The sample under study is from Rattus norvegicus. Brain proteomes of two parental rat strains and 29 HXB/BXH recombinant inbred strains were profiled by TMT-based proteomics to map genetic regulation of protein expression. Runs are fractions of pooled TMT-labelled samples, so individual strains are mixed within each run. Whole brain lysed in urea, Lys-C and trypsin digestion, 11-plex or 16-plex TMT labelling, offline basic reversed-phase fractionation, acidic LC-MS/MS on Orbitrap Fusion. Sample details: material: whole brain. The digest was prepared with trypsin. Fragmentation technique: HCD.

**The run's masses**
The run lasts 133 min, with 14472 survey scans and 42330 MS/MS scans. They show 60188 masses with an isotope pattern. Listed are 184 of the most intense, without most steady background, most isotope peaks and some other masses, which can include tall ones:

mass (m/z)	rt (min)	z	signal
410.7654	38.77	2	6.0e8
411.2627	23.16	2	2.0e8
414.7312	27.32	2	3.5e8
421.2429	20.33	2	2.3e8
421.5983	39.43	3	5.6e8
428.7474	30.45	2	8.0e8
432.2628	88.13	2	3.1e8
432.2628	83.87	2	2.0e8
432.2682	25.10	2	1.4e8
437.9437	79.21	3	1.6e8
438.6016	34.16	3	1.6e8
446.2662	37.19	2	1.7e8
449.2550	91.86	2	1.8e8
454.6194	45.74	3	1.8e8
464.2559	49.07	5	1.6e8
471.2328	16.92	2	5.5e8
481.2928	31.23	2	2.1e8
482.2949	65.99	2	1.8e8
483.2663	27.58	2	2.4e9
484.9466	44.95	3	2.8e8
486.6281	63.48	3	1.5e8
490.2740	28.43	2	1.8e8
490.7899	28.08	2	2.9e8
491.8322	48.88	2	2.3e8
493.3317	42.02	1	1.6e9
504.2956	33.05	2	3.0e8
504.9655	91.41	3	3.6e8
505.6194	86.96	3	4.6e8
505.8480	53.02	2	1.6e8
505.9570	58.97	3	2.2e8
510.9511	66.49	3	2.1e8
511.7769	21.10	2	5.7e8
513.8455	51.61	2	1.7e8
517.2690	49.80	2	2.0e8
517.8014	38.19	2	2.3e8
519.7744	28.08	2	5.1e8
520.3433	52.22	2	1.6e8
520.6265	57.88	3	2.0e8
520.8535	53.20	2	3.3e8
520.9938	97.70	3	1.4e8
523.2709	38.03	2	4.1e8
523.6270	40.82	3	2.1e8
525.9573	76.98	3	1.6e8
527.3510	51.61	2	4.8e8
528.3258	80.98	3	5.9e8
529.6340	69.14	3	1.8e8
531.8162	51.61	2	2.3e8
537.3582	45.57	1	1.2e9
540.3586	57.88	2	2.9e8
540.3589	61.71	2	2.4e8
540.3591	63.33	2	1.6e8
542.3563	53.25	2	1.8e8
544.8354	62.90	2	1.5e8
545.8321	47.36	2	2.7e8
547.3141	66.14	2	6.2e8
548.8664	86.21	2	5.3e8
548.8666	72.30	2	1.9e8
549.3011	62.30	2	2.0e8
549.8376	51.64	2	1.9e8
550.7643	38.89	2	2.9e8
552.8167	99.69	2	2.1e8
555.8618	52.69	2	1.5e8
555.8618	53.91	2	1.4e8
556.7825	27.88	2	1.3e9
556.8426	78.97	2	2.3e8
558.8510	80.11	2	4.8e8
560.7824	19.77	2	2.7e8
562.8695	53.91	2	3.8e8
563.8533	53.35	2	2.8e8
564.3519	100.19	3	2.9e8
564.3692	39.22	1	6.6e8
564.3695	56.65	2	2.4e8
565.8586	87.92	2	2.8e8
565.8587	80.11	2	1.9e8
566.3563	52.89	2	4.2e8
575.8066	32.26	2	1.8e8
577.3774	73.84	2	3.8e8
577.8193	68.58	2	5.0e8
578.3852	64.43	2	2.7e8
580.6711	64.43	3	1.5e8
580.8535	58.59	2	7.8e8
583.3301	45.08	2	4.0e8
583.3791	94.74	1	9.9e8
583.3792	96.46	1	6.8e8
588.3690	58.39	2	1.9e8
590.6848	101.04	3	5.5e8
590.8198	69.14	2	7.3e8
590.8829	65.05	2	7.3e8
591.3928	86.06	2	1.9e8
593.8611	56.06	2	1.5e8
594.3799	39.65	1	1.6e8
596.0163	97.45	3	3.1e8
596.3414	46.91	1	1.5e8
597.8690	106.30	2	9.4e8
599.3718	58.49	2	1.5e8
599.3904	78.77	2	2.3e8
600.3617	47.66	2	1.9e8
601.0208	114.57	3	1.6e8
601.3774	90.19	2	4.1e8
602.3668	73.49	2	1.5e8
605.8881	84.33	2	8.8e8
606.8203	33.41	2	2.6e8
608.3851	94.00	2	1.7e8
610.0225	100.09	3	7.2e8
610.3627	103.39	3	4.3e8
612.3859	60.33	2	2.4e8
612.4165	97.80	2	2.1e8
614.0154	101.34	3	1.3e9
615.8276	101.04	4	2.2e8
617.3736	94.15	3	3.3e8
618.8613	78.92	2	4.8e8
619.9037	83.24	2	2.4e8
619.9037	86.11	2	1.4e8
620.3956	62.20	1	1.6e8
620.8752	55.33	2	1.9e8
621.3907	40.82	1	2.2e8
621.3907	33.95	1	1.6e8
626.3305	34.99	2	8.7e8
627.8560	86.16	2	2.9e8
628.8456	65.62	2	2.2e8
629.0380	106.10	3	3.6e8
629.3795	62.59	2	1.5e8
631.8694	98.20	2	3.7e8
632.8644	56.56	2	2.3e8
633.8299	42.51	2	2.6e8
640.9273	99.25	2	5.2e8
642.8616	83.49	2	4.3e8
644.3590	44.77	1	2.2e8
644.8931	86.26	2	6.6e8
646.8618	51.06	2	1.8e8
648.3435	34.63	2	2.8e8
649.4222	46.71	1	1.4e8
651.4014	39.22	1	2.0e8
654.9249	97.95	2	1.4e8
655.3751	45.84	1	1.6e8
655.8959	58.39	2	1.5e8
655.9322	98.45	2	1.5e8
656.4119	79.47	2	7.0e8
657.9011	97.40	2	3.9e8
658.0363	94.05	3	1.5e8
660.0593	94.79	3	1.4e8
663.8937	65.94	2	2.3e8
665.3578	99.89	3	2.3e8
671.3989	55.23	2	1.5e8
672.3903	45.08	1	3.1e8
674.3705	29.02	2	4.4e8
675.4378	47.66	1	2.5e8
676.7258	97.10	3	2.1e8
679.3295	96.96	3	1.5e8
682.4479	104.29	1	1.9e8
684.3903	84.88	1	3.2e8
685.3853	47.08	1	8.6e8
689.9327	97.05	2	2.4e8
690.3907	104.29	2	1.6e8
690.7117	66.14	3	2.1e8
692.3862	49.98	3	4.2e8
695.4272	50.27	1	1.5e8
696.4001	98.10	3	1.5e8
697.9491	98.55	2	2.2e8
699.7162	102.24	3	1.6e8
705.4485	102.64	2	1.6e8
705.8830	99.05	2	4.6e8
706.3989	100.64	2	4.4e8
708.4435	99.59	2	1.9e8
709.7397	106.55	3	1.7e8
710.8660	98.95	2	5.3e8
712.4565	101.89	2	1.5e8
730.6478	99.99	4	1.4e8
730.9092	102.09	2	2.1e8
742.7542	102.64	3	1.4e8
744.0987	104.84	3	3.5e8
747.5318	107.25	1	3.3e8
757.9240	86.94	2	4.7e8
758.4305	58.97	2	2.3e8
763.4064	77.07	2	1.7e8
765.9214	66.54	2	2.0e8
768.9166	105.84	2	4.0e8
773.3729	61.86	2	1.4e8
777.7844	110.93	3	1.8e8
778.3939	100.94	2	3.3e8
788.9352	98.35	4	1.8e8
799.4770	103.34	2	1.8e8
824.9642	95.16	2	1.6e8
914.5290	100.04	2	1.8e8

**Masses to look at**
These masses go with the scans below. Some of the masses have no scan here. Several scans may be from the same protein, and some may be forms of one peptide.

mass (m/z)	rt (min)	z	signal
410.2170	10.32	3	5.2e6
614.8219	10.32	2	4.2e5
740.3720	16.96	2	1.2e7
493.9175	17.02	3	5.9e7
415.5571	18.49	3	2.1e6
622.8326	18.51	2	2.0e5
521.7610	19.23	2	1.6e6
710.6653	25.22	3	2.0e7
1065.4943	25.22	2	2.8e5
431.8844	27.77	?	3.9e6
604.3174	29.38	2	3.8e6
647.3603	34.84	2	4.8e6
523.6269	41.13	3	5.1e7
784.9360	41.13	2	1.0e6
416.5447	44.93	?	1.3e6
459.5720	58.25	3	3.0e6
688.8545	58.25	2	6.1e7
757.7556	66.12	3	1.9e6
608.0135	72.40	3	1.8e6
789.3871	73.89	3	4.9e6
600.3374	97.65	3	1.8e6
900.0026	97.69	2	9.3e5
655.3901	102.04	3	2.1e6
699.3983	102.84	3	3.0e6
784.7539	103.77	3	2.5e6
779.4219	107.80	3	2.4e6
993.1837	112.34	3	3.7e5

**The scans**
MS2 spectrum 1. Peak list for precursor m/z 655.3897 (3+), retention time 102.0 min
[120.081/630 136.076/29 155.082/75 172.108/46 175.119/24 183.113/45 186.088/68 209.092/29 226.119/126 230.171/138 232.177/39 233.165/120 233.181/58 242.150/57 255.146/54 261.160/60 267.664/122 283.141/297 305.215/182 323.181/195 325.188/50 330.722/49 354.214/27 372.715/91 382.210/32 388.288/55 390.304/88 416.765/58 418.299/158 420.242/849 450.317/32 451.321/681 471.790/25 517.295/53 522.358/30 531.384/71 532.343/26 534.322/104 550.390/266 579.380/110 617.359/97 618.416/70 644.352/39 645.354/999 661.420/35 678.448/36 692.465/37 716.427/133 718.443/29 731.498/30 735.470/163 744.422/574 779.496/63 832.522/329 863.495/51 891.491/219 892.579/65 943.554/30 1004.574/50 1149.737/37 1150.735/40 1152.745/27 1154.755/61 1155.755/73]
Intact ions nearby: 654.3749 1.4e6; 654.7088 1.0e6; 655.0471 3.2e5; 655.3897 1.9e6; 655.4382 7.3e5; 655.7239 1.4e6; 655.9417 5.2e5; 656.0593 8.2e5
Ions assigned:
451.321  y1+ +K[TMTpro]
550.390  y2+ +V
678.448  y3+ +Q
735.470  y4+ +G
832.522  y5+ +P
416.765  y5++
420.242  b1+ +[TMTpro]-D
517.295  b2+ +P
645.354  b3+ +Q
744.422  b4+ +V
891.491  b5+ +F
1004.574  b6+ +L
661.420  y3-NH3+
718.443  y4-NH3+
943.554  y6-NH3+
617.359  a3+
716.427  a4+
863.495  a5+
155.082  PG internal
186.088  GQ internal
226.119  PQ internal
233.165  FL-CO internal
242.150  LQ internal
261.160  FL internal
283.141  QPG internal
325.188  PQV internal
382.210  PGQV internal
120.081  imm F
305.215  tag ion
Putative peptide: [TMTpro]-DPQVFLQPGQVK[TMTpro]
Assignment confidence: confident

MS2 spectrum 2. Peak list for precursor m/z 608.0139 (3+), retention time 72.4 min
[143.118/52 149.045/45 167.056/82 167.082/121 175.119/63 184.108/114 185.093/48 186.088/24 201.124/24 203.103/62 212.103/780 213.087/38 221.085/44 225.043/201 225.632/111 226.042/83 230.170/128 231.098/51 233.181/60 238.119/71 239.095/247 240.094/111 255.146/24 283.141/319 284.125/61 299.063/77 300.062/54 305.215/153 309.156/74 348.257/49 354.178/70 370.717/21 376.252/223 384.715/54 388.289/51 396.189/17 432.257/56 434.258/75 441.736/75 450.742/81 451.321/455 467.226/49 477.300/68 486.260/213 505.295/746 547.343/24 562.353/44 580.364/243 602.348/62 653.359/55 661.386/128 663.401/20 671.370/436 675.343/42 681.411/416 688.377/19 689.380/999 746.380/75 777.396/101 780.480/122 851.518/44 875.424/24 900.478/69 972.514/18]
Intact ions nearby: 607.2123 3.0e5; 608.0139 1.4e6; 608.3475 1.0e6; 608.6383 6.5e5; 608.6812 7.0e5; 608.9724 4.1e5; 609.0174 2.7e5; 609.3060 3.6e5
Ions assigned:
451.321  y1+ +K[TMTpro]
580.364  y2+ +E
681.411  y3+ +T
780.480  y4+ +V
851.518  y5+ +A
376.252  b1+ +[TMTpro]-A
505.295  b2+ +E
602.348  b3+ +P
689.380  b4+ +S
900.478  b6+ +PN
562.353  y2-H2O+
663.401  y3-H2O+
671.370  b4-H2O+
348.257  a1+
477.300  a2+
661.386  a4+
167.082  PS-H2O internal
184.108  PN-CO internal
185.093  PS internal
186.088  NA internal
201.124  VT internal
203.103  TE-CO internal
212.103  PN internal
213.087  TE-H2O internal
231.098  TE internal
283.141  PNA internal
354.178  PNAA internal
396.189  PSPN internal
467.226  PSPNA internal
305.215  tag ion
Putative peptide: [TMTpro]-AEPSPNAAVTEK[TMTpro]
Assignment confidence: confident
Probably co-isolated: [TMTpro]-ELDDATEANEGLSR, charge 3, m/z 608.64; its peaks: y1+ 175.119, y4+ 432.257, b2+ 547.343, y6+ 675.343, y7+ 746.380, b4+ 777.396, y8+ 875.424

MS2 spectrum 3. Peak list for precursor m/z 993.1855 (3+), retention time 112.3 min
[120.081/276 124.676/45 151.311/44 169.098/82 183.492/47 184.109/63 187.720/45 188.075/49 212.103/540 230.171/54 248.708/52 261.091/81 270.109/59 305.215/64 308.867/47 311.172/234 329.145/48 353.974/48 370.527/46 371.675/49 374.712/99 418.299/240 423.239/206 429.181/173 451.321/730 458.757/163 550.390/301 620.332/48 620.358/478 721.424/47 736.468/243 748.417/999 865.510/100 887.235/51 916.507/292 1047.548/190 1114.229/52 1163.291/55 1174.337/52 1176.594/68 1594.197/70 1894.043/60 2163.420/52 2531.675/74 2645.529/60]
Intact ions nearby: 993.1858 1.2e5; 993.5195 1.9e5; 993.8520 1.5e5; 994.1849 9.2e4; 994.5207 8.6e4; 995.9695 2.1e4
Ions assigned:
451.321  y1+ +K[TMTpro]
550.390  y2+ +V
736.468  y3+ +W
865.510  y4+ +E
418.299  b1+ +[TMTpro]-L
620.358  b3+ +SD
748.417  b4+ +Q
916.507  b6+ +PA
1047.548  b7+ +M
1176.594  b8+ +E
169.098  PA internal
184.109  PN-CO internal
212.103  PN internal
261.091  ME internal
311.172  PNV internal
429.181  PAME internal
120.081  imm F
305.215  tag ion
Putative peptide: [TMTpro]-LSDQPAMEASFPNVSSFEWVK[TMTpro]
Assignment confidence: confident

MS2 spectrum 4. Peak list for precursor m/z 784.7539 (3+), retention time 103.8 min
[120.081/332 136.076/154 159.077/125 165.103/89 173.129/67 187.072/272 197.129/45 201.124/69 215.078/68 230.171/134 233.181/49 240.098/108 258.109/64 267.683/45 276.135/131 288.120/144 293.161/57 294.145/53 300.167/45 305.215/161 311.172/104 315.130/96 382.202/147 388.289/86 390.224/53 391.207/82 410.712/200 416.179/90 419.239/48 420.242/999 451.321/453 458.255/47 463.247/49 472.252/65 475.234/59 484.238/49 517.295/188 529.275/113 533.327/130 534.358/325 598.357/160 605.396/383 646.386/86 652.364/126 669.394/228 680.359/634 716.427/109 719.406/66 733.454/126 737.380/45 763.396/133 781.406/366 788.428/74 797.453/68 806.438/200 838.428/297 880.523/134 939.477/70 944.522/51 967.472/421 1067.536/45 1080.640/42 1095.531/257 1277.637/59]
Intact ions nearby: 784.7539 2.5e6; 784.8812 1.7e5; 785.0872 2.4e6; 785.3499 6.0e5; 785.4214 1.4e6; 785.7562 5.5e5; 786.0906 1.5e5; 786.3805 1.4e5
Ions assigned:
451.321  y1+ +K[TMTpro]
598.357  y2+ +M[Oxidation]
669.394  y3+ +A
797.453  y4+ +Q
944.522  y5+ +F
420.242  b1+ +[TMTpro]-D
517.295  b2+ +P
680.359  b3+ +Y
781.406  b4+ +T
838.428  b5+ +G
967.472  b6+ +E
1095.531  b7+ +Q
534.358  y2-CH4SO+
605.396  y3-CH4SO+
733.454  y4-CH4SO+
880.523  y5-CH4SO+
1080.640  y7-CH4SO+
763.396  b4-H2O+
1277.637  b9-H2O+
652.364  a3+
939.477  a6+
1067.536  a7+
159.077  TG internal
173.129  IS-CO internal
187.072  GE internal
201.124  IS internal
240.098  EQ-H2O internal
258.109  EQ internal
276.135  FQ internal
288.120  TGE internal
315.130  GEQ internal
416.179  TGEQ internal
120.081  imm F
136.076  imm Y
305.215  tag ion
Putative peptide: [TMTpro]-DPYTGEQISLFQAM[Oxidation]K[TMTpro]
Assignment confidence: confident

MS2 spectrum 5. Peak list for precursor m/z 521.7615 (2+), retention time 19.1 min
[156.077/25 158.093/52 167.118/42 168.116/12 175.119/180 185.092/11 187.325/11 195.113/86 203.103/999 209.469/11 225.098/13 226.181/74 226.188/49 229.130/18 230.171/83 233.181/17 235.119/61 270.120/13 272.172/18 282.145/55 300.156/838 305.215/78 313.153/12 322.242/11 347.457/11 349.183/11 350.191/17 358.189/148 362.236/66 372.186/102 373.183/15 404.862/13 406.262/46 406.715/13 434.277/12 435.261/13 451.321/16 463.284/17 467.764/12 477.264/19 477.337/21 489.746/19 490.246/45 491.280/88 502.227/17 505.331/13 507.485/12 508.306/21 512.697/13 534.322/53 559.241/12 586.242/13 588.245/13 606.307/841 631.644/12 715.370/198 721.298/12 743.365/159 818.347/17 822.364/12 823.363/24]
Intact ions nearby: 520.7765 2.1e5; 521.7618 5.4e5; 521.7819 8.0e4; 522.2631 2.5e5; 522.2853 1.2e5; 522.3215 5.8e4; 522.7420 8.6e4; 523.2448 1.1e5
Ions assigned:
203.103  y2+ +PS
300.156  y3+ +P
362.236  b1+ +[TMTpro]-G
491.280  b2+ +E
606.307  b3+ +D
743.365  b4+ +H
372.186  b4++
185.092  y2-H2O+
282.145  y3-H2O+
463.284  a2+
715.370  a4+
167.118  PP-CO internal
195.113  PP internal
235.119  HP internal
305.215  tag ion
Putative peptide: [TMTpro]-GEDHPPS
Assignment confidence: leaning

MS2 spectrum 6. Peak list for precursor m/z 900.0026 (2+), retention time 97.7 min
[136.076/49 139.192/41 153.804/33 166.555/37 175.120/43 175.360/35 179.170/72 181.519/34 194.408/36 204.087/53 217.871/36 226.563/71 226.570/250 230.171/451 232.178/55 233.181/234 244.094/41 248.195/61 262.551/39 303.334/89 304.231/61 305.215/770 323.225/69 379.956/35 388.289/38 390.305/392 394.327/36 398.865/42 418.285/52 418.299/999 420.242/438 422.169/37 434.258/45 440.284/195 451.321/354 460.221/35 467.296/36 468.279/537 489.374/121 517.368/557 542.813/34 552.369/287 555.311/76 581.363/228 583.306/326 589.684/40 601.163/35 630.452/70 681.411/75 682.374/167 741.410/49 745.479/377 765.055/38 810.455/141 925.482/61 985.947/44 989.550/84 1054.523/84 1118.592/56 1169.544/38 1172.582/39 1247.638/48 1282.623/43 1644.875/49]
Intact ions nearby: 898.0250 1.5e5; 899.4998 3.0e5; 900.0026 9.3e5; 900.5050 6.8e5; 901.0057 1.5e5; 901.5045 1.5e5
Ions assigned:
451.321  y1+ +K[TMTpro]
552.369  y2+ +T
681.411  y3+ +E
810.455  y4+ +E
925.482  y5+ +D
1054.523  y6+ +E
1169.544  y7+ +D
418.299  b1+ +[TMTpro]-L
517.368  b2+ +V
630.452  b3+ +L
745.479  b4+ +D
989.550  b6+ +ED
1118.592  b7+ +E
1247.638  b8+ +E
390.305  a1+
489.374  a2+
305.215  tag ion
Putative peptide: [TMTpro]-LVLDEDEETK[TMTpro]
Assignment confidence: confident

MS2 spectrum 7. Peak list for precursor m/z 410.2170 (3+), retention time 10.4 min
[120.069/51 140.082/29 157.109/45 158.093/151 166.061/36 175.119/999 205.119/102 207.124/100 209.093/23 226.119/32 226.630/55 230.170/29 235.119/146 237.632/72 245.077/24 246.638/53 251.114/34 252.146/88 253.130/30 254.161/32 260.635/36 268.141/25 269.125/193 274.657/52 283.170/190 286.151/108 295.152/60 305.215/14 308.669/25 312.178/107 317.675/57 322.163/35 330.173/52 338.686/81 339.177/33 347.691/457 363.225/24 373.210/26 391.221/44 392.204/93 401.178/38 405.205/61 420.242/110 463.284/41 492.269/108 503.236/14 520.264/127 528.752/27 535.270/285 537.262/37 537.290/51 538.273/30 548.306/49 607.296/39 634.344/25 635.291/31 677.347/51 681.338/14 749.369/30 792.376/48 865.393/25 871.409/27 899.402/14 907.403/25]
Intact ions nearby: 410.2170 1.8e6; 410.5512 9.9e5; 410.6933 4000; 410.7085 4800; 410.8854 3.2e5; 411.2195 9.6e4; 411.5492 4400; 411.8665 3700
Ions assigned:
175.119  y1+ +R
312.178  y2+ +H
205.119  y3++ +P
283.170  y4++ +R
347.691  y5++ +E
405.205  y6++ +D
420.242  b1+ +[TMTpro]-D
535.270  b2+ +D
157.109  y1-H2O+
158.093  y1-NH3+
295.152  y2-NH3+
391.221  y3-H2O+
392.204  y3-NH3+
548.306  y4-NH3+
274.657  y4-NH3++
677.347  y5-NH3+
338.686  y5-H2O++
339.177  y5-NH3++
792.376  y6-NH3+
207.124  PH-CO internal
235.119  PH internal
245.077  DE internal
254.161  RP internal
268.141  ER-H2O internal
286.151  ER internal
401.178  DER internal
520.264  ERPH internal
305.215  tag ion
Putative peptide: [TMTpro]-DDERPHR
Assignment confidence: fairly confident

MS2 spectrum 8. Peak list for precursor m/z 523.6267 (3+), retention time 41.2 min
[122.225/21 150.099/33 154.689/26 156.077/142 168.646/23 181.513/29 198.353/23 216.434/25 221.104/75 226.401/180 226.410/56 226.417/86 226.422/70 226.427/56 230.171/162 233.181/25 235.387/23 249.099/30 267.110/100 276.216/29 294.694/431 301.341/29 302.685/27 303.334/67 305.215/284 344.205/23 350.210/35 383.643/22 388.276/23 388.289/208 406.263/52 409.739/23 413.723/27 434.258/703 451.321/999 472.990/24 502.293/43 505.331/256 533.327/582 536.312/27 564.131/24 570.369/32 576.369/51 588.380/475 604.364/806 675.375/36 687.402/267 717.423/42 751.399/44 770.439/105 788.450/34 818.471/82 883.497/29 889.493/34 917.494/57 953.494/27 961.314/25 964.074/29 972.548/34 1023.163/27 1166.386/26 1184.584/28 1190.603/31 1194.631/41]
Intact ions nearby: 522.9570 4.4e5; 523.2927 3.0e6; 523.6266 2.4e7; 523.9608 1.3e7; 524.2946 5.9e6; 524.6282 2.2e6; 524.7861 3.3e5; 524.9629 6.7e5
Ions assigned:
451.321  y1+ +K[TMTpro]
588.380  y2+ +H
294.694  y2++
717.423  y3+ +E
818.471  y4+ +T
409.739  y4++
434.258  b1+ +[TMTpro]-E
533.327  b2+ +V
604.364  b3+ +A
751.399  b4+ +M[Oxidation]
570.369  y2-H2O+
350.210  y3-H2O++
972.548  y6-CH4SO+
687.402  b4-CH4SO+
788.450  b5-CH4SO+
917.494  b6-CH4SO+
406.263  a1+
505.331  a2+
576.369  a3+
502.293  p-CH4SO+++
249.099  EH-H2O internal
267.110  EH internal
305.215  tag ion
Putative peptide: [TMTpro]-EVAM[Oxidation]TEHK[TMTpro]
Assignment confidence: confident

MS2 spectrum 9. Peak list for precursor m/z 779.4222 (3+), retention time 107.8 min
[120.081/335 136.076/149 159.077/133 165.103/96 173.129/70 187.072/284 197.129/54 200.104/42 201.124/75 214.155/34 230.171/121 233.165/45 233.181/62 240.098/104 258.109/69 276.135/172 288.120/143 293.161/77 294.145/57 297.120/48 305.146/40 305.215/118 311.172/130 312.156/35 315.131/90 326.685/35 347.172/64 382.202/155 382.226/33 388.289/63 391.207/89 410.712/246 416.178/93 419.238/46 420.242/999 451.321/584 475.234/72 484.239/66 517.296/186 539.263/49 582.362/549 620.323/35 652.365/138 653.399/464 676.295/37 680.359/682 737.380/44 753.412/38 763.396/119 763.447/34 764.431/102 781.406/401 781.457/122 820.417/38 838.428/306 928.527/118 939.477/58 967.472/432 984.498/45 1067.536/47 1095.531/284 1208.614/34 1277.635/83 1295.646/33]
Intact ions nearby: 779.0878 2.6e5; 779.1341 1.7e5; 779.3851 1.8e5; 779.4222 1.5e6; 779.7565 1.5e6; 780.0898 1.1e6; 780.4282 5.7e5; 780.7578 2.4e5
Against scan 4, the neutral mass is about 16.00 Da lighter. Shared peaks include that scan's b1+, b2+, b3+, b4+, b5+, b6+, b7+ and y1+. Shifted by that mass: that scan's y2+ to 582.362, y3+ to 653.399, y4+ to 781.457, y5+ to 928.527.
Ions assigned:
451.321  y1+ +K[TMTpro]
582.362  y2+ +M
653.399  y3+ +A
781.457  y4+ +Q
928.527  y5+ +F
420.242  b1+ +[TMTpro]-D
517.296  b2+ +P
680.359  b3+ +Y
781.406  b4+ +T
838.428  b5+ +G
967.472  b6+ +E
1095.531  b7+ +Q
1208.614  b8+ +I
1295.646  b9+ +S
763.447  y4-H2O+
764.431  y4-NH3+
763.396  b4-H2O+
820.417  b5-H2O+
1277.635  b9-H2O+
652.365  a3+
753.412  a4+
939.477  a6+
1067.536  a7+
159.077  TG internal
173.129  IS-CO internal
187.072  GE internal
200.104  QA internal
201.124  IS internal
240.098  EQ-H2O internal
258.109  EQ internal
276.135  FQ internal
288.120  TGE internal
297.120  GEQ-H2O internal
315.131  GEQ internal
347.172  FQA internal
416.178  TGEQ internal
676.295  PYTGEQ internal
120.081  imm F
136.076  imm Y
305.215  tag ion
Putative peptide: [TMTpro]-DPYTGEQISLFQAMK[TMTpro]
Assignment confidence: confident

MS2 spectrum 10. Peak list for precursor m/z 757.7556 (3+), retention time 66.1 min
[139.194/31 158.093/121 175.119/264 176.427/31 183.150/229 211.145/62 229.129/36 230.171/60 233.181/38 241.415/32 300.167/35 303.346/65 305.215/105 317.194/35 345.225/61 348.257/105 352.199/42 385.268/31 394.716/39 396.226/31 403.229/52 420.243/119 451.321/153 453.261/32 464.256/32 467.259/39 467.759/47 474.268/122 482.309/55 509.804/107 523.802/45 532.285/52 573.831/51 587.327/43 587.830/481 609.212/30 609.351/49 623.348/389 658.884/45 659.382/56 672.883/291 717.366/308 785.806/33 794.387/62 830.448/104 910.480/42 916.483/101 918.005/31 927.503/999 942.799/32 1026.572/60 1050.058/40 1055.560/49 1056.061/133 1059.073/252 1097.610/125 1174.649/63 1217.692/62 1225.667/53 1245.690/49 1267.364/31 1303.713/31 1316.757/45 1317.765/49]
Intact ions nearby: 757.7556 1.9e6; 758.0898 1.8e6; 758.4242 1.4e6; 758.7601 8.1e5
Ions assigned:
175.119  y1+ +R
317.194  y3+ +AA
532.285  y5+ +SQ
717.366  y7+ +AN
830.448  y8+ +I
927.503  y9+ +P
464.256  y9++
1026.572  y10+ +V
1097.610  y11+ +A
1225.667  y12+ +Q
403.229  b4++
467.259  b5++ +Q
523.802  b6++ +I
1174.649  b7+ +Q
587.830  b7++
1245.690  b8+ +A
623.348  b8++
672.883  b9++ +V
158.093  y1-NH3+
229.129  y2-NH3+
300.167  y3-NH3+
910.480  y9-NH3+
659.382  b3-NH3+
394.716  b4-NH3++
916.483  b5-NH3+
1217.692  a8+
183.150  PI-CO internal
211.145  PI internal
396.226  QAVP internal
305.215  tag ion
Putative peptide: [TMTpro]-SRQEQIQAVPIANSQAAR
Assignment confidence: confident

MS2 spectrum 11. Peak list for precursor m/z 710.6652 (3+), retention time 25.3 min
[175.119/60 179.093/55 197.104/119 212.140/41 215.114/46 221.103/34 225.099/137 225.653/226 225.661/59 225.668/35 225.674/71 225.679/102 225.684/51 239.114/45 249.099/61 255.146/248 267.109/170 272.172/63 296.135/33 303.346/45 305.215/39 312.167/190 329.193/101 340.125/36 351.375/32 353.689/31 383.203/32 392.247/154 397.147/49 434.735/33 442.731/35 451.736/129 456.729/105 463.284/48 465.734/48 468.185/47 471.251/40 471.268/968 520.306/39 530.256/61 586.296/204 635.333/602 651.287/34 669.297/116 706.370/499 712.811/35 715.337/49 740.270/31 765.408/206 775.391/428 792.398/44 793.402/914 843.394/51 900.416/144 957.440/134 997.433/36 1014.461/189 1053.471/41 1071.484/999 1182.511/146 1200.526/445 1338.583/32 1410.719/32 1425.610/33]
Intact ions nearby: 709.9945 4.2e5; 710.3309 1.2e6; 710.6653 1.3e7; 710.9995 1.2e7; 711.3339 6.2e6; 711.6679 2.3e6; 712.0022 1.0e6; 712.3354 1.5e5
Ions assigned:
175.119  y1+ +R
272.172  y2+ +P
329.193  y3+ +G
471.268  y5+ +AA
586.296  y6+ +D
715.337  y7+ +E
843.394  y9+ +GA
900.416  y10+ +G
957.440  y11+ +G
1014.461  y12+ +G
1071.484  y13+ +G
1200.526  y14+ +E
669.297  y15++ +H
712.811  y16++ +S
392.247  b1+ +[TMTpro]-S
463.284  b2+ +A
520.306  b3+ +G
635.333  b4+ +D
706.370  b5+ +A
793.402  b6+ +S
465.734  b7++ +H
530.256  b8++ +E
255.146  y2-NH3+
312.167  y3-NH3+
383.203  y4-NH3+
997.433  y12-NH3+
1053.471  y13-H2O+
1182.511  y14-H2O+
775.391  b6-H2O+
456.729  b7-H2O++
765.408  a6+
197.104  SH-CO internal
225.099  SH internal
239.114  HE-CO internal
249.099  HE-H2O internal
267.109  HE internal
296.135  ASH internal
305.215  tag ion
Putative peptide: [TMTpro]-SAGDASHEGGGGGAEDAAGPR
Assignment confidence: confident

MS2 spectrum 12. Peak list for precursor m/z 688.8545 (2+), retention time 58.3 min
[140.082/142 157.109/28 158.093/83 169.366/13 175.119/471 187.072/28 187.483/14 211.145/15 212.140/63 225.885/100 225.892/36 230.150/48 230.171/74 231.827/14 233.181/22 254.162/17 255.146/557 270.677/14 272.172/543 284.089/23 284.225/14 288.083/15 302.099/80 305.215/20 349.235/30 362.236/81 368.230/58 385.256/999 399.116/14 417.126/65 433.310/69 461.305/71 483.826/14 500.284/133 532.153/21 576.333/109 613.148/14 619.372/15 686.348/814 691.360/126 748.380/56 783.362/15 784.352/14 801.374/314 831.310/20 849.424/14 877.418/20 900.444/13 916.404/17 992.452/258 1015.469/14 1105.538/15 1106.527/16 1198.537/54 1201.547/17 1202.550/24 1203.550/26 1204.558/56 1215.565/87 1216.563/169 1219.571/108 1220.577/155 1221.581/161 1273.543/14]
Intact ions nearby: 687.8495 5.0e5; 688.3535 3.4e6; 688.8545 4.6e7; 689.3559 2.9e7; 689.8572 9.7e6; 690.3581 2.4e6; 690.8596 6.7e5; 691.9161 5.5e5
Ions assigned:
175.119  y1+ +R
272.172  y2+ +P
385.256  y3+ +I
500.284  y4+ +D
686.348  y6+ +GE
801.374  y7+ +D
916.404  y8+ +D
1015.469  y9+ +V
362.236  b1+ +[TMTpro]-G
461.305  b2+ +V
576.333  b3+ +D
691.360  b4+ +D
748.380  b5+ +G
877.418  b6+ +E
992.452  b7+ +D
1105.538  b8+ +I
157.109  y1-H2O+
158.093  y1-NH3+
254.162  y2-H2O+
255.146  y2-NH3+
368.230  y3-NH3+
783.362  y7-H2O+
784.352  y7-NH3+
433.310  a2+
849.424  a6+
187.072  GE internal
211.145  IP internal
284.089  DGE-H2O internal
288.083  DDG internal
302.099  DGE internal
417.126  DDGE internal
305.215  tag ion
Putative peptide: [TMTpro]-GVDDGEDIPR
Assignment confidence: confident

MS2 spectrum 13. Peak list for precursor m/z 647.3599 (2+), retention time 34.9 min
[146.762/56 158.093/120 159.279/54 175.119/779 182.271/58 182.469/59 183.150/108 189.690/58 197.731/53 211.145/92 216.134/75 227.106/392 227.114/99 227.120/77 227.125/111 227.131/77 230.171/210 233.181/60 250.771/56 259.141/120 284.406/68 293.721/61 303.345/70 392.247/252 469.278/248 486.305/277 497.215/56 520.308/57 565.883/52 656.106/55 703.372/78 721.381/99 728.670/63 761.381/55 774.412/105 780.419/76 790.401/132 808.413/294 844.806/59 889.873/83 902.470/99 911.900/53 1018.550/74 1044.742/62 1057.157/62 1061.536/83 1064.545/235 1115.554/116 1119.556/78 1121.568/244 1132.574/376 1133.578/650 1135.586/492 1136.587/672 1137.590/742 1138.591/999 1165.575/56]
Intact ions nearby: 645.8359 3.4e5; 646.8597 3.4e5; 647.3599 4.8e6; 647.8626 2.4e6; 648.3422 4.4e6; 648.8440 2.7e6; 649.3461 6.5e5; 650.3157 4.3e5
Ions assigned:
175.119  y1+ +R
486.305  y4+ +PLT
774.412  y8+
902.470  y9+ +Q
392.247  b1+ +[TMTpro]-S
520.308  b2+ +Q
721.381  b5+ +GGS
808.413  b6+ +S
1018.550  b8+ +PL
158.093  y1-NH3+
259.141  y2-NH3+
469.278  y4-NH3+
703.372  b5-H2O+
790.401  b6-H2O+
780.419  a6+
Putative peptide: [TMTpro]-SQGGSSPLTR
Assignment confidence: confident

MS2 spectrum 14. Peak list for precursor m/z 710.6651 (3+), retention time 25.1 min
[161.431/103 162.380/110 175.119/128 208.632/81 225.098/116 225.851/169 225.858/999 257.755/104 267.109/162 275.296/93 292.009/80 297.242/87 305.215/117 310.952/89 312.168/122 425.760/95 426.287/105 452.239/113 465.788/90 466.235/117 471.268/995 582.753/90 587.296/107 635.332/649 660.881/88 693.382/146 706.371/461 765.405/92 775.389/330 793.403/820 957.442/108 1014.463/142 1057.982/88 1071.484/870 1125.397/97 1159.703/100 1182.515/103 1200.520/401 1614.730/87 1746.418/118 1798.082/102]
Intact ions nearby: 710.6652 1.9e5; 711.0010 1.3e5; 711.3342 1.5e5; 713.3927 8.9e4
Same precursor as scan 11 and at about the same time. Recurring here: that scan's b5+, b6+, y1+, y5+, y11+, y12+, y13+ and y14+.
Ions assigned:
175.119  y1+ +R
471.268  y5+
957.442  y11+
1014.463  y12+ +G
1071.484  y13+ +G
1200.520  y14+ +E
635.332  b4+
706.371  b5+ +A
793.403  b6+ +S
312.168  y3-NH3+
1182.515  y14-H2O+
775.389  b6-H2O+
765.405  a6+
225.098  SH internal
267.109  HE internal
305.215  tag ion
Putative peptide: [TMTpro]-SAGDASHEGGGGGAEDAAGPR
Assignment confidence: fairly confident

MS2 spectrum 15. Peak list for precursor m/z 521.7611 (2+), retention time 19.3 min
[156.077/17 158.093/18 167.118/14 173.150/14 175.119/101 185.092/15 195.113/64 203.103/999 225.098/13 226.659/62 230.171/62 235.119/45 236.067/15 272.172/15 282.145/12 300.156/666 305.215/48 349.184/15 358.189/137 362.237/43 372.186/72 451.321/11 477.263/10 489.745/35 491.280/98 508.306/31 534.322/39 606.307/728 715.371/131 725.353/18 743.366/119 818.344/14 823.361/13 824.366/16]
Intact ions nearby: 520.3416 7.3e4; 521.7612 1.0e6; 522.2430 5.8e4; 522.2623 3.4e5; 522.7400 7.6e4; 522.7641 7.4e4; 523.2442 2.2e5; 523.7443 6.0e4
Ions assigned:
203.103  y2+ +PS
300.156  y3+ +P
362.237  b1+ +[TMTpro]-G
491.280  b2+ +E
606.307  b3+ +D
743.366  b4+ +H
372.186  b4++
185.092  y2-H2O+
282.145  y3-H2O+
725.353  b4-H2O+
715.371  a4+
167.118  PP-CO internal
195.113  PP internal
235.119  HP internal
305.215  tag ion
Putative peptide: [TMTpro]-GEDHPPS
Assignment confidence: fairly confident

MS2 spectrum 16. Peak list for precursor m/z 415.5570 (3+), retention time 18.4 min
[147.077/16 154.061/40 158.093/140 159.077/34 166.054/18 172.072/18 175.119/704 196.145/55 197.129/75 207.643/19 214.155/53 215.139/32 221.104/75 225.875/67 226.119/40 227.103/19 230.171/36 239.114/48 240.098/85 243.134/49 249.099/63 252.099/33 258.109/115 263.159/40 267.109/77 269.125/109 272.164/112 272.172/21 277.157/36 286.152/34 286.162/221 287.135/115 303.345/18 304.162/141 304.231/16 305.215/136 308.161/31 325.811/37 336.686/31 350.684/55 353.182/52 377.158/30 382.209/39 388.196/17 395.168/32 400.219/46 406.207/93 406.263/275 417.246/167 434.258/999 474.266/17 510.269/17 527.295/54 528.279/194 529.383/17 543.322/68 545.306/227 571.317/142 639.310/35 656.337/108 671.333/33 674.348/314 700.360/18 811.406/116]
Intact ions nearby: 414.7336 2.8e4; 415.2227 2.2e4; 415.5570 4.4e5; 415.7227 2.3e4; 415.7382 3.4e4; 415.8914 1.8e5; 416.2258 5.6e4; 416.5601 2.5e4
Ions assigned:
175.119  y1+ +R
304.162  y2+ +E
417.246  y3+ +I
545.306  y4+ +Q
674.348  y5+ +E
811.406  y6+ +H
406.207  y6++
434.258  b1+ +[TMTpro]-E
571.317  b2+ +H
286.162  b2++
700.360  b3+ +E
350.684  b3++
158.093  y1-NH3+
286.152  y2-H2O+
287.135  y2-NH3+
400.219  y3-NH3+
527.295  y4-H2O+
528.279  y4-NH3+
656.337  y5-H2O+
277.157  b2-H2O++
406.263  a1+
543.322  a2+
215.139  IE-CO internal
239.114  HE-CO internal
240.098  EQ-H2O internal
243.134  IE internal
249.099  HE-H2O internal
258.109  EQ internal
267.109  HE internal
377.158  HEQ-H2O internal
395.168  HEQ internal
305.215  tag ion
Putative peptide: [TMTpro]-EHEQIER
Assignment confidence: confident

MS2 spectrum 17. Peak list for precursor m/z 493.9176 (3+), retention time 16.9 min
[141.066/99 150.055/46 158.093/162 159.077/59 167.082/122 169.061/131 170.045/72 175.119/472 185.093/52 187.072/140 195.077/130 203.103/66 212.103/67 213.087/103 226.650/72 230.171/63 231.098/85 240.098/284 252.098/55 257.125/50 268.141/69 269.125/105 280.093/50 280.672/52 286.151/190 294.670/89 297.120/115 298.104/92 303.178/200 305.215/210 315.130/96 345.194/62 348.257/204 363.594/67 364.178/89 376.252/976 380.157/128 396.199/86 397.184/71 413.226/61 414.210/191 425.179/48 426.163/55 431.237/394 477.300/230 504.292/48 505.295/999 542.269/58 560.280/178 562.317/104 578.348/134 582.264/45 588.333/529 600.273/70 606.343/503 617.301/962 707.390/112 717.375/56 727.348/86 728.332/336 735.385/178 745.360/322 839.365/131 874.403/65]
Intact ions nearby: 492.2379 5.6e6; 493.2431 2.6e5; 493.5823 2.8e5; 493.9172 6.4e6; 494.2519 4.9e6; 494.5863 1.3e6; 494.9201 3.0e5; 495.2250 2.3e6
Ions assigned:
175.119  y1+ +R
303.178  y2+ +Q
431.237  y3+ +Q
560.280  y4+ +E
617.301  y5+ +G
745.360  y6+ +Q
874.403  y7+ +E
376.252  b1+ +[TMTpro]-A
505.295  b2+ +E
606.343  b3+ +T
735.385  b4+ +E
158.093  y1-NH3+
286.151  y2-NH3+
413.226  y3-H2O+
414.210  y3-NH3+
542.269  y4-H2O+
600.273  y5-NH3+
727.348  y6-H2O+
728.332  y6-NH3+
364.178  y6-H2O++
588.333  b3-H2O+
717.375  b4-H2O+
348.257  a1+
477.300  a2+
578.348  a3+
707.390  a4+
159.077  GE-CO internal
169.061  GE-H2O internal
187.072  GE internal
203.103  ET-CO internal
213.087  ET-H2O internal
231.098  ET internal
257.125  QQ internal
297.120  EQG-H2O internal
315.130  EQG internal
305.215  tag ion
Putative peptide: [TMTpro]-AETEQGEQQR
Assignment confidence: confident

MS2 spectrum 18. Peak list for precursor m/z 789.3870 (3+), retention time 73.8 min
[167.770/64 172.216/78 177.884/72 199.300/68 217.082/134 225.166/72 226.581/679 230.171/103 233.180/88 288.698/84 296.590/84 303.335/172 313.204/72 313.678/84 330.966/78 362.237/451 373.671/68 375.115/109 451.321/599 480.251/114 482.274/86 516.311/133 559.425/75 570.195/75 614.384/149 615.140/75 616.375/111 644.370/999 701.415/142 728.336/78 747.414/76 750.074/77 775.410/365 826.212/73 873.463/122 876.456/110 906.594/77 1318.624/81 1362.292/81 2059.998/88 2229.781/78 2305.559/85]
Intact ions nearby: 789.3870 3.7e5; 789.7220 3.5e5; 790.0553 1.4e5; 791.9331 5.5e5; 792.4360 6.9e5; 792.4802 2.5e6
Ions assigned:
451.321  y1+ +K[TMTpro]
614.384  y2+ +Y
701.415  y3+ +S
873.463  y5+ +GD
362.237  b1+ +[TMTpro]-G
516.311  b3+ +PG
644.370  b4+ +Q
775.410  b5+ +M
876.456  b6+ +T
616.375  a4+
747.414  a5+
217.082  DT internal
375.115  DGDS internal
Putative peptide: [TMTpro]-GPGQMTTNADTDGDSYK[TMTpro]
Assignment confidence: confident

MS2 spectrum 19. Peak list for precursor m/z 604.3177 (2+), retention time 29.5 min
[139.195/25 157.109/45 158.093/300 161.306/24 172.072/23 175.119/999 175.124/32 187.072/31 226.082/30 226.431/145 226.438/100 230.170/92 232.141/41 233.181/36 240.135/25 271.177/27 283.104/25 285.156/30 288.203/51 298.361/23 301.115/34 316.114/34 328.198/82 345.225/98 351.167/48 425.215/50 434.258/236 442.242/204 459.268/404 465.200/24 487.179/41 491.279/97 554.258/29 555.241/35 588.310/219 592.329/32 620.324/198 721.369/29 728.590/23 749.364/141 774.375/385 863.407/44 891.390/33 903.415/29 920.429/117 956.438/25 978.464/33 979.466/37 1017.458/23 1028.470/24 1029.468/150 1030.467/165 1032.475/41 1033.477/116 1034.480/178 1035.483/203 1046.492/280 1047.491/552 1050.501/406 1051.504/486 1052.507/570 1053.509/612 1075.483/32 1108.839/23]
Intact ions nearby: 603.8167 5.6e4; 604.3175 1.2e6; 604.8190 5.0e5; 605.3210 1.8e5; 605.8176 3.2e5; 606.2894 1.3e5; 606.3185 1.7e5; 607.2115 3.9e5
Ions assigned:
175.119  y1+ +R
288.203  y2+ +L
345.225  y3+ +G
459.268  y4+ +N
588.310  y5+ +E
774.375  y7+ +GE
434.258  b1+ +[TMTpro]-E
491.279  b2+ +G
620.324  b3+ +E
749.364  b4+ +E
863.407  b5+ +N
920.429  b6+ +G
157.109  y1-H2O+
158.093  y1-NH3+
271.177  y2-NH3+
328.198  y3-NH3+
442.242  y4-NH3+
592.329  a3+
721.369  a4+
172.072  NG internal
187.072  GE internal
283.104  ENG-H2O internal
285.156  NGL internal
301.115  ENG internal
316.114  GEE internal
Putative peptide: [TMTpro]-EGEENGLR
Assignment confidence: confident

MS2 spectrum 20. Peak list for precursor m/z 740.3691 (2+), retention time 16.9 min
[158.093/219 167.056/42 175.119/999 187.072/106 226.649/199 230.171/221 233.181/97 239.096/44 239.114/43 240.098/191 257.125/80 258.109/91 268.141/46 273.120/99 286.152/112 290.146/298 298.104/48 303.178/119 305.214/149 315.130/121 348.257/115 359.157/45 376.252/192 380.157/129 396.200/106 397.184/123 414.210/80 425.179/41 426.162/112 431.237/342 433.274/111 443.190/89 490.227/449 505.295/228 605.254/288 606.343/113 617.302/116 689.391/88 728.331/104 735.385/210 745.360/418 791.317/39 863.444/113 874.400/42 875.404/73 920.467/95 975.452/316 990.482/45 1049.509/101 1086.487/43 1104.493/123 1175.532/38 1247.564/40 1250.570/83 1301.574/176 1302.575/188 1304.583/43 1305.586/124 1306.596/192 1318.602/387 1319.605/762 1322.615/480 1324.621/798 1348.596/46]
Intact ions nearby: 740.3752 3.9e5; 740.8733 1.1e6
Same neutral mass as scan 17, at another charge and at about the same time. The peaks in common include scan 17's b3+, b4+, y1+, y2+, y3+, y5+, y6+ and y7+.
Ions assigned:
175.119  y1+ +R
303.178  y2+ +Q
431.237  y3+ +Q
617.302  y5+ +GE
745.360  y6+ +Q
874.400  y7+ +E
975.452  y8+ +T
1104.493  y9+ +E
376.252  b1+ +[TMTpro]-A
505.295  b2+ +E
606.343  b3+ +T
735.385  b4+ +E
863.444  b5+ +Q
920.467  b6+ +G
1049.509  b7+ +E
158.093  y1-NH3+
286.152  y2-NH3+
414.210  y3-NH3+
728.331  y6-NH3+
1086.487  y9-H2O+
348.257  a1+
315.130  EQG internal
359.157  TEQ internal
443.190  QGEQ internal
305.214  tag ion
Putative peptide: [TMTpro]-AETEQGEQQR
Assignment confidence: fairly confident

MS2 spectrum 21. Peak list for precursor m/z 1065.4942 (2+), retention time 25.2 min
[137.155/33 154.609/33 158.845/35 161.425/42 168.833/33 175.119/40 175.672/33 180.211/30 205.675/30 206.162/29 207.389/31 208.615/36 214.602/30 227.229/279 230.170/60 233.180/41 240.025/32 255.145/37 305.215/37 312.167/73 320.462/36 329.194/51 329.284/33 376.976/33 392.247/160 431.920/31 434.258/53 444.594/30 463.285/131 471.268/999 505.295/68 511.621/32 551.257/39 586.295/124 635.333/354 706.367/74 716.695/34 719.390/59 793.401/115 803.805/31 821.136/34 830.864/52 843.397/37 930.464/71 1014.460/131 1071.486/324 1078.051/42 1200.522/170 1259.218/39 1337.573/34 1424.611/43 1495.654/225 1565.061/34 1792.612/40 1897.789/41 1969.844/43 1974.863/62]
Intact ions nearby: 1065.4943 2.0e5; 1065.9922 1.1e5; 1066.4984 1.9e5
Same neutral mass as scan 11, in a different charge state and at about the same time. Shared peaks include that scan's y1+, y3+, y5+, y6+, y9+, y12+, y13+ and y14+.
Ions assigned:
175.119  y1+ +R
329.194  y3+ +GP
471.268  y5+ +AA
586.295  y6+ +D
843.397  y9+ +GAE
1014.460  y12+ +GGG
1071.486  y13+ +G
1200.522  y14+ +E
1337.573  y15+ +H
1424.611  y16+ +S
1495.654  y17+ +A
392.247  b1+ +[TMTpro]-S
463.285  b2+ +A
635.333  b4+ +GD
706.367  b5+ +A
793.401  b6+ +S
930.464  b7+ +H
255.145  y2-NH3+
312.167  y3-NH3+
305.215  tag ion
Putative peptide: [TMTpro]-SAGDASHEGGGGGAEDAAGPR
Assignment confidence: confident

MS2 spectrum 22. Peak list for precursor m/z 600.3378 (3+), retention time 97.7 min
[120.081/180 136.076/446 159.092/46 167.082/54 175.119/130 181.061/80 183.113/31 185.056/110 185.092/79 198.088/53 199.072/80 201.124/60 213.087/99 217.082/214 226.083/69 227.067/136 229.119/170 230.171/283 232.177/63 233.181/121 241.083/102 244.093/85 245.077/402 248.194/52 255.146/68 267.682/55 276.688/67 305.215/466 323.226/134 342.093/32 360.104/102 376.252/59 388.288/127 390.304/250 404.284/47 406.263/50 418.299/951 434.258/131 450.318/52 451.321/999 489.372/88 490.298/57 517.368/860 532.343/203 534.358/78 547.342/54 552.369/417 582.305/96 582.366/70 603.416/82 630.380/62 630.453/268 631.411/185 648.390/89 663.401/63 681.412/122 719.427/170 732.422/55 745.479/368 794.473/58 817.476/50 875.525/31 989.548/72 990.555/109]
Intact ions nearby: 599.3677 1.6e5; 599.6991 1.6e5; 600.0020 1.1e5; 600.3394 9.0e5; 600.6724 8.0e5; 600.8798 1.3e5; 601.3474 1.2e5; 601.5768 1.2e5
Same neutral mass as scan 6, at another charge and at about the same time. The peaks in common include scan 6's b1+, b2+, b3+, b4+, b6+, y1+, y2+ and y3+.
Ions assigned:
451.321  y1+ +K[TMTpro]
552.369  y2+ +T
276.688  y2++
681.412  y3+ +E
418.299  b1+ +[TMTpro]-L
517.368  b2+ +V
630.453  b3+ +L
745.479  b4+ +D
989.548  b6+ +ED
534.358  y2-H2O+
267.682  y2-H2O++
663.401  y3-H2O+
390.304  a1+
489.372  a2+
201.124  LD-CO internal
217.082  DE-CO internal
227.067  DE-H2O internal
229.119  LD internal
245.077  DE internal
342.093  DED-H2O internal
360.104  DED internal
305.215  tag ion
Putative peptide: [TMTpro]-LVLDEDEETK[TMTpro]
Assignment confidence: confident

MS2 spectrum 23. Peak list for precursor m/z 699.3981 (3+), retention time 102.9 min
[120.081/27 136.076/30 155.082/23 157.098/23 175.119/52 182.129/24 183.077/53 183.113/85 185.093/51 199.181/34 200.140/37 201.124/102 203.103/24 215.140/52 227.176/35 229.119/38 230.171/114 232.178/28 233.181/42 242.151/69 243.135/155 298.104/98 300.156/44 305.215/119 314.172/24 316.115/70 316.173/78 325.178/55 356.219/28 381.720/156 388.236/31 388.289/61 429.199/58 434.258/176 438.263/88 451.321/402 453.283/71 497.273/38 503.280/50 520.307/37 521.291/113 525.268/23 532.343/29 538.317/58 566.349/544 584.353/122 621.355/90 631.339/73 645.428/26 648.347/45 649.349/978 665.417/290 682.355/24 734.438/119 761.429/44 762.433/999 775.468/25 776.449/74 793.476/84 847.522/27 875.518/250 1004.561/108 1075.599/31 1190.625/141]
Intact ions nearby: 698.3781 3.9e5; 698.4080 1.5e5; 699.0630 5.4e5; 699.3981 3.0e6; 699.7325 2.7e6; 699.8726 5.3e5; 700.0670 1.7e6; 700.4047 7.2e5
Ions assigned:
451.321  y1+ +K[TMTpro]
566.349  y2+ +D
665.417  y3+ +V
793.476  y4+ +Q
434.258  b1+ +[TMTpro]-E
521.291  b2+ +S
649.349  b3+ +Q
762.433  b4+ +L
875.518  b5+ +L
1004.561  b6+ +E
1075.599  b7+ +A
1190.625  b8+ +D
775.468  y4-H2O+
776.449  y4-NH3+
388.236  y4-H2O++
503.280  b2-H2O+
631.339  b3-H2O+
621.355  a3+
734.438  a4+
847.522  a5+
199.181  LL-CO internal
201.124  DL-CO internal
215.140  LE-CO internal
227.176  LL internal
229.119  DL internal
242.151  QL internal
243.135  LE internal
298.104  EAD-H2O internal
300.156  ADL internal
314.172  LEA internal
316.115  EAD internal
356.219  LLE internal
429.199  LEAD internal
305.215  tag ion
Putative peptide: [TMTpro]-ESQLLEADLQVDK[TMTpro]
Assignment confidence: confident

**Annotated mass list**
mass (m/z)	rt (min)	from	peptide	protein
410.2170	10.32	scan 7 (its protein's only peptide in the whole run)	[TMTpro]-DDERPHR	Eif3a (rests on one peptide)
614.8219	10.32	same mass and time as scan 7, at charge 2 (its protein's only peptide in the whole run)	[TMTpro]-DDERPHR	Eif3a (rests on one peptide)
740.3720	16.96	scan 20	[TMTpro]-AETEQGEQQR	a variant or close relative of Plec
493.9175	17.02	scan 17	[TMTpro]-AETEQGEQQR	a variant or close relative of Plec
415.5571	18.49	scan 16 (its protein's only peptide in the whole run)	[TMTpro]-EHEQIER	Brd7 (rests on one peptide)
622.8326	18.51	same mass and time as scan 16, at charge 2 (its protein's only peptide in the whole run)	[TMTpro]-EHEQIER	Brd7 (rests on one peptide)
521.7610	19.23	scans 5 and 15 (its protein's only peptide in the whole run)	[TMTpro]-GEDHPPS	Med10 (rests on one peptide)
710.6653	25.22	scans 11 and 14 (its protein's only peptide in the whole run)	[TMTpro]-SAGDASHEGGGGGAEDAAGPR	Fmn2 (rests on one peptide)
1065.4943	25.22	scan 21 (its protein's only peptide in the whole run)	[TMTpro]-SAGDASHEGGGGGAEDAAGPR	Fmn2 (rests on one peptide)
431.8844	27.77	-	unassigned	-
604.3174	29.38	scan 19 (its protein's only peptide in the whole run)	[TMTpro]-EGEENGLR	R3hdm2 (rests on one peptide)
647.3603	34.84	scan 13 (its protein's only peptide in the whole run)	[TMTpro]-SQGGSSPLTR	Sipa1l1 (rests on one peptide)
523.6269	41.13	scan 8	[TMTpro]-EVAM[Oxidation]TEHK[TMTpro]	Atp1a3
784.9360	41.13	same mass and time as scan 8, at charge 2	[TMTpro]-EVAM[Oxidation]TEHK[TMTpro]	Atp1a3
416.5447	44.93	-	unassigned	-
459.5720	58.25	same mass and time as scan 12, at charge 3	[TMTpro]-GVDDGEDIPR	Iqsec1
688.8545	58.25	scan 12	[TMTpro]-GVDDGEDIPR	Iqsec1
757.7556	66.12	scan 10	[TMTpro]-SRQEQIQAVPIANSQAAR	Plec
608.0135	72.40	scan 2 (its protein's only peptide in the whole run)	[TMTpro]-AEPSPNAAVTEK[TMTpro]	Mboat2 (rests on one peptide)
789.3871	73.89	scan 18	[TMTpro]-GPGQMTTNADTDGDSYK[TMTpro]	Add2
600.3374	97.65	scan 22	[TMTpro]-LVLDEDEETK[TMTpro]	Atrx
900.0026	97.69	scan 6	[TMTpro]-LVLDEDEETK[TMTpro]	Atrx
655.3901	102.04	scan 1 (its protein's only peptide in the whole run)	[TMTpro]-DPQVFLQPGQVK[TMTpro]	Frs3 (rests on one peptide)
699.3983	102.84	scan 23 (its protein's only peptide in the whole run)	[TMTpro]-ESQLLEADLQVDK[TMTpro]	Ophn1 (rests on one peptide)
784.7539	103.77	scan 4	[TMTpro]-DPYTGEQISLFQAM[Oxidation]K[TMTpro]	Plec
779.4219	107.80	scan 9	[TMTpro]-DPYTGEQISLFQAMK[TMTpro]	Plec
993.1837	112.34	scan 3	[TMTpro]-LSDQPAMEASFPNVSSFEWVK[TMTpro]	Prepl

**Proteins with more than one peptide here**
- Scans 4, 9, 10, 17 and 20: 3 peptides of Plectin (Plec, P30427) or of its close relatives.